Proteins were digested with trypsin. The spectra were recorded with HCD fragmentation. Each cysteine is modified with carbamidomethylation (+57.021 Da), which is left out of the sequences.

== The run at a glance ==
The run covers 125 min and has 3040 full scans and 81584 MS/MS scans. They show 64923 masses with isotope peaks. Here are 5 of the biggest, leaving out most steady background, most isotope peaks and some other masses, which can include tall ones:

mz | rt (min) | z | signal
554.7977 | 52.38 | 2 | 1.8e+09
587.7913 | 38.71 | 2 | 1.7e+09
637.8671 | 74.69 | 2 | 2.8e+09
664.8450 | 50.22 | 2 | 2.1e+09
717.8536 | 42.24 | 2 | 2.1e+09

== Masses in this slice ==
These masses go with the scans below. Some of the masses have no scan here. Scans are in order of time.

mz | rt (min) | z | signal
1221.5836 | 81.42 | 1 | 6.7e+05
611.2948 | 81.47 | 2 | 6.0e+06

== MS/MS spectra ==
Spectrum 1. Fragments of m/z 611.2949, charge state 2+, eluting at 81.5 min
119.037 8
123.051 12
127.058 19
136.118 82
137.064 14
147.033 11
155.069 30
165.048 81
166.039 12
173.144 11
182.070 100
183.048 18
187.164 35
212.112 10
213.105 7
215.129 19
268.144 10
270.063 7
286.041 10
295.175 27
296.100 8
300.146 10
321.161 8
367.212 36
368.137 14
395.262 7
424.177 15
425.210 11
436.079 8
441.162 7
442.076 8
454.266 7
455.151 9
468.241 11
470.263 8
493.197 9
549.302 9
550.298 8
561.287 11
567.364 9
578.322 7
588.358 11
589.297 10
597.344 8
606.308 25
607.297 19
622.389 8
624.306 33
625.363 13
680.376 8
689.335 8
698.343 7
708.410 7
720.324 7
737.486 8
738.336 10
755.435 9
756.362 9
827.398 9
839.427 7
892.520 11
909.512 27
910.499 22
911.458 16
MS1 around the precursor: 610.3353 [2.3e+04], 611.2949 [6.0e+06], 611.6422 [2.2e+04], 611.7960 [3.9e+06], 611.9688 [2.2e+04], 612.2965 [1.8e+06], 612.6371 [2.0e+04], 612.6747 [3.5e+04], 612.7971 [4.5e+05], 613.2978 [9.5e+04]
Suggested sequence: GPGPDSLMATLY
Reliability: 0.85
Ion assignments: 295.175 = y2; 424.177 = b5; 624.306 = b7; 493.197 = b6-H2O; 606.308 = b7-H2O

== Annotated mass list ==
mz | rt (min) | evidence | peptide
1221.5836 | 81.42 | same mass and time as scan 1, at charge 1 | GPGPDSLMATLY
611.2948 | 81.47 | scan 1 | GPGPDSLMATLY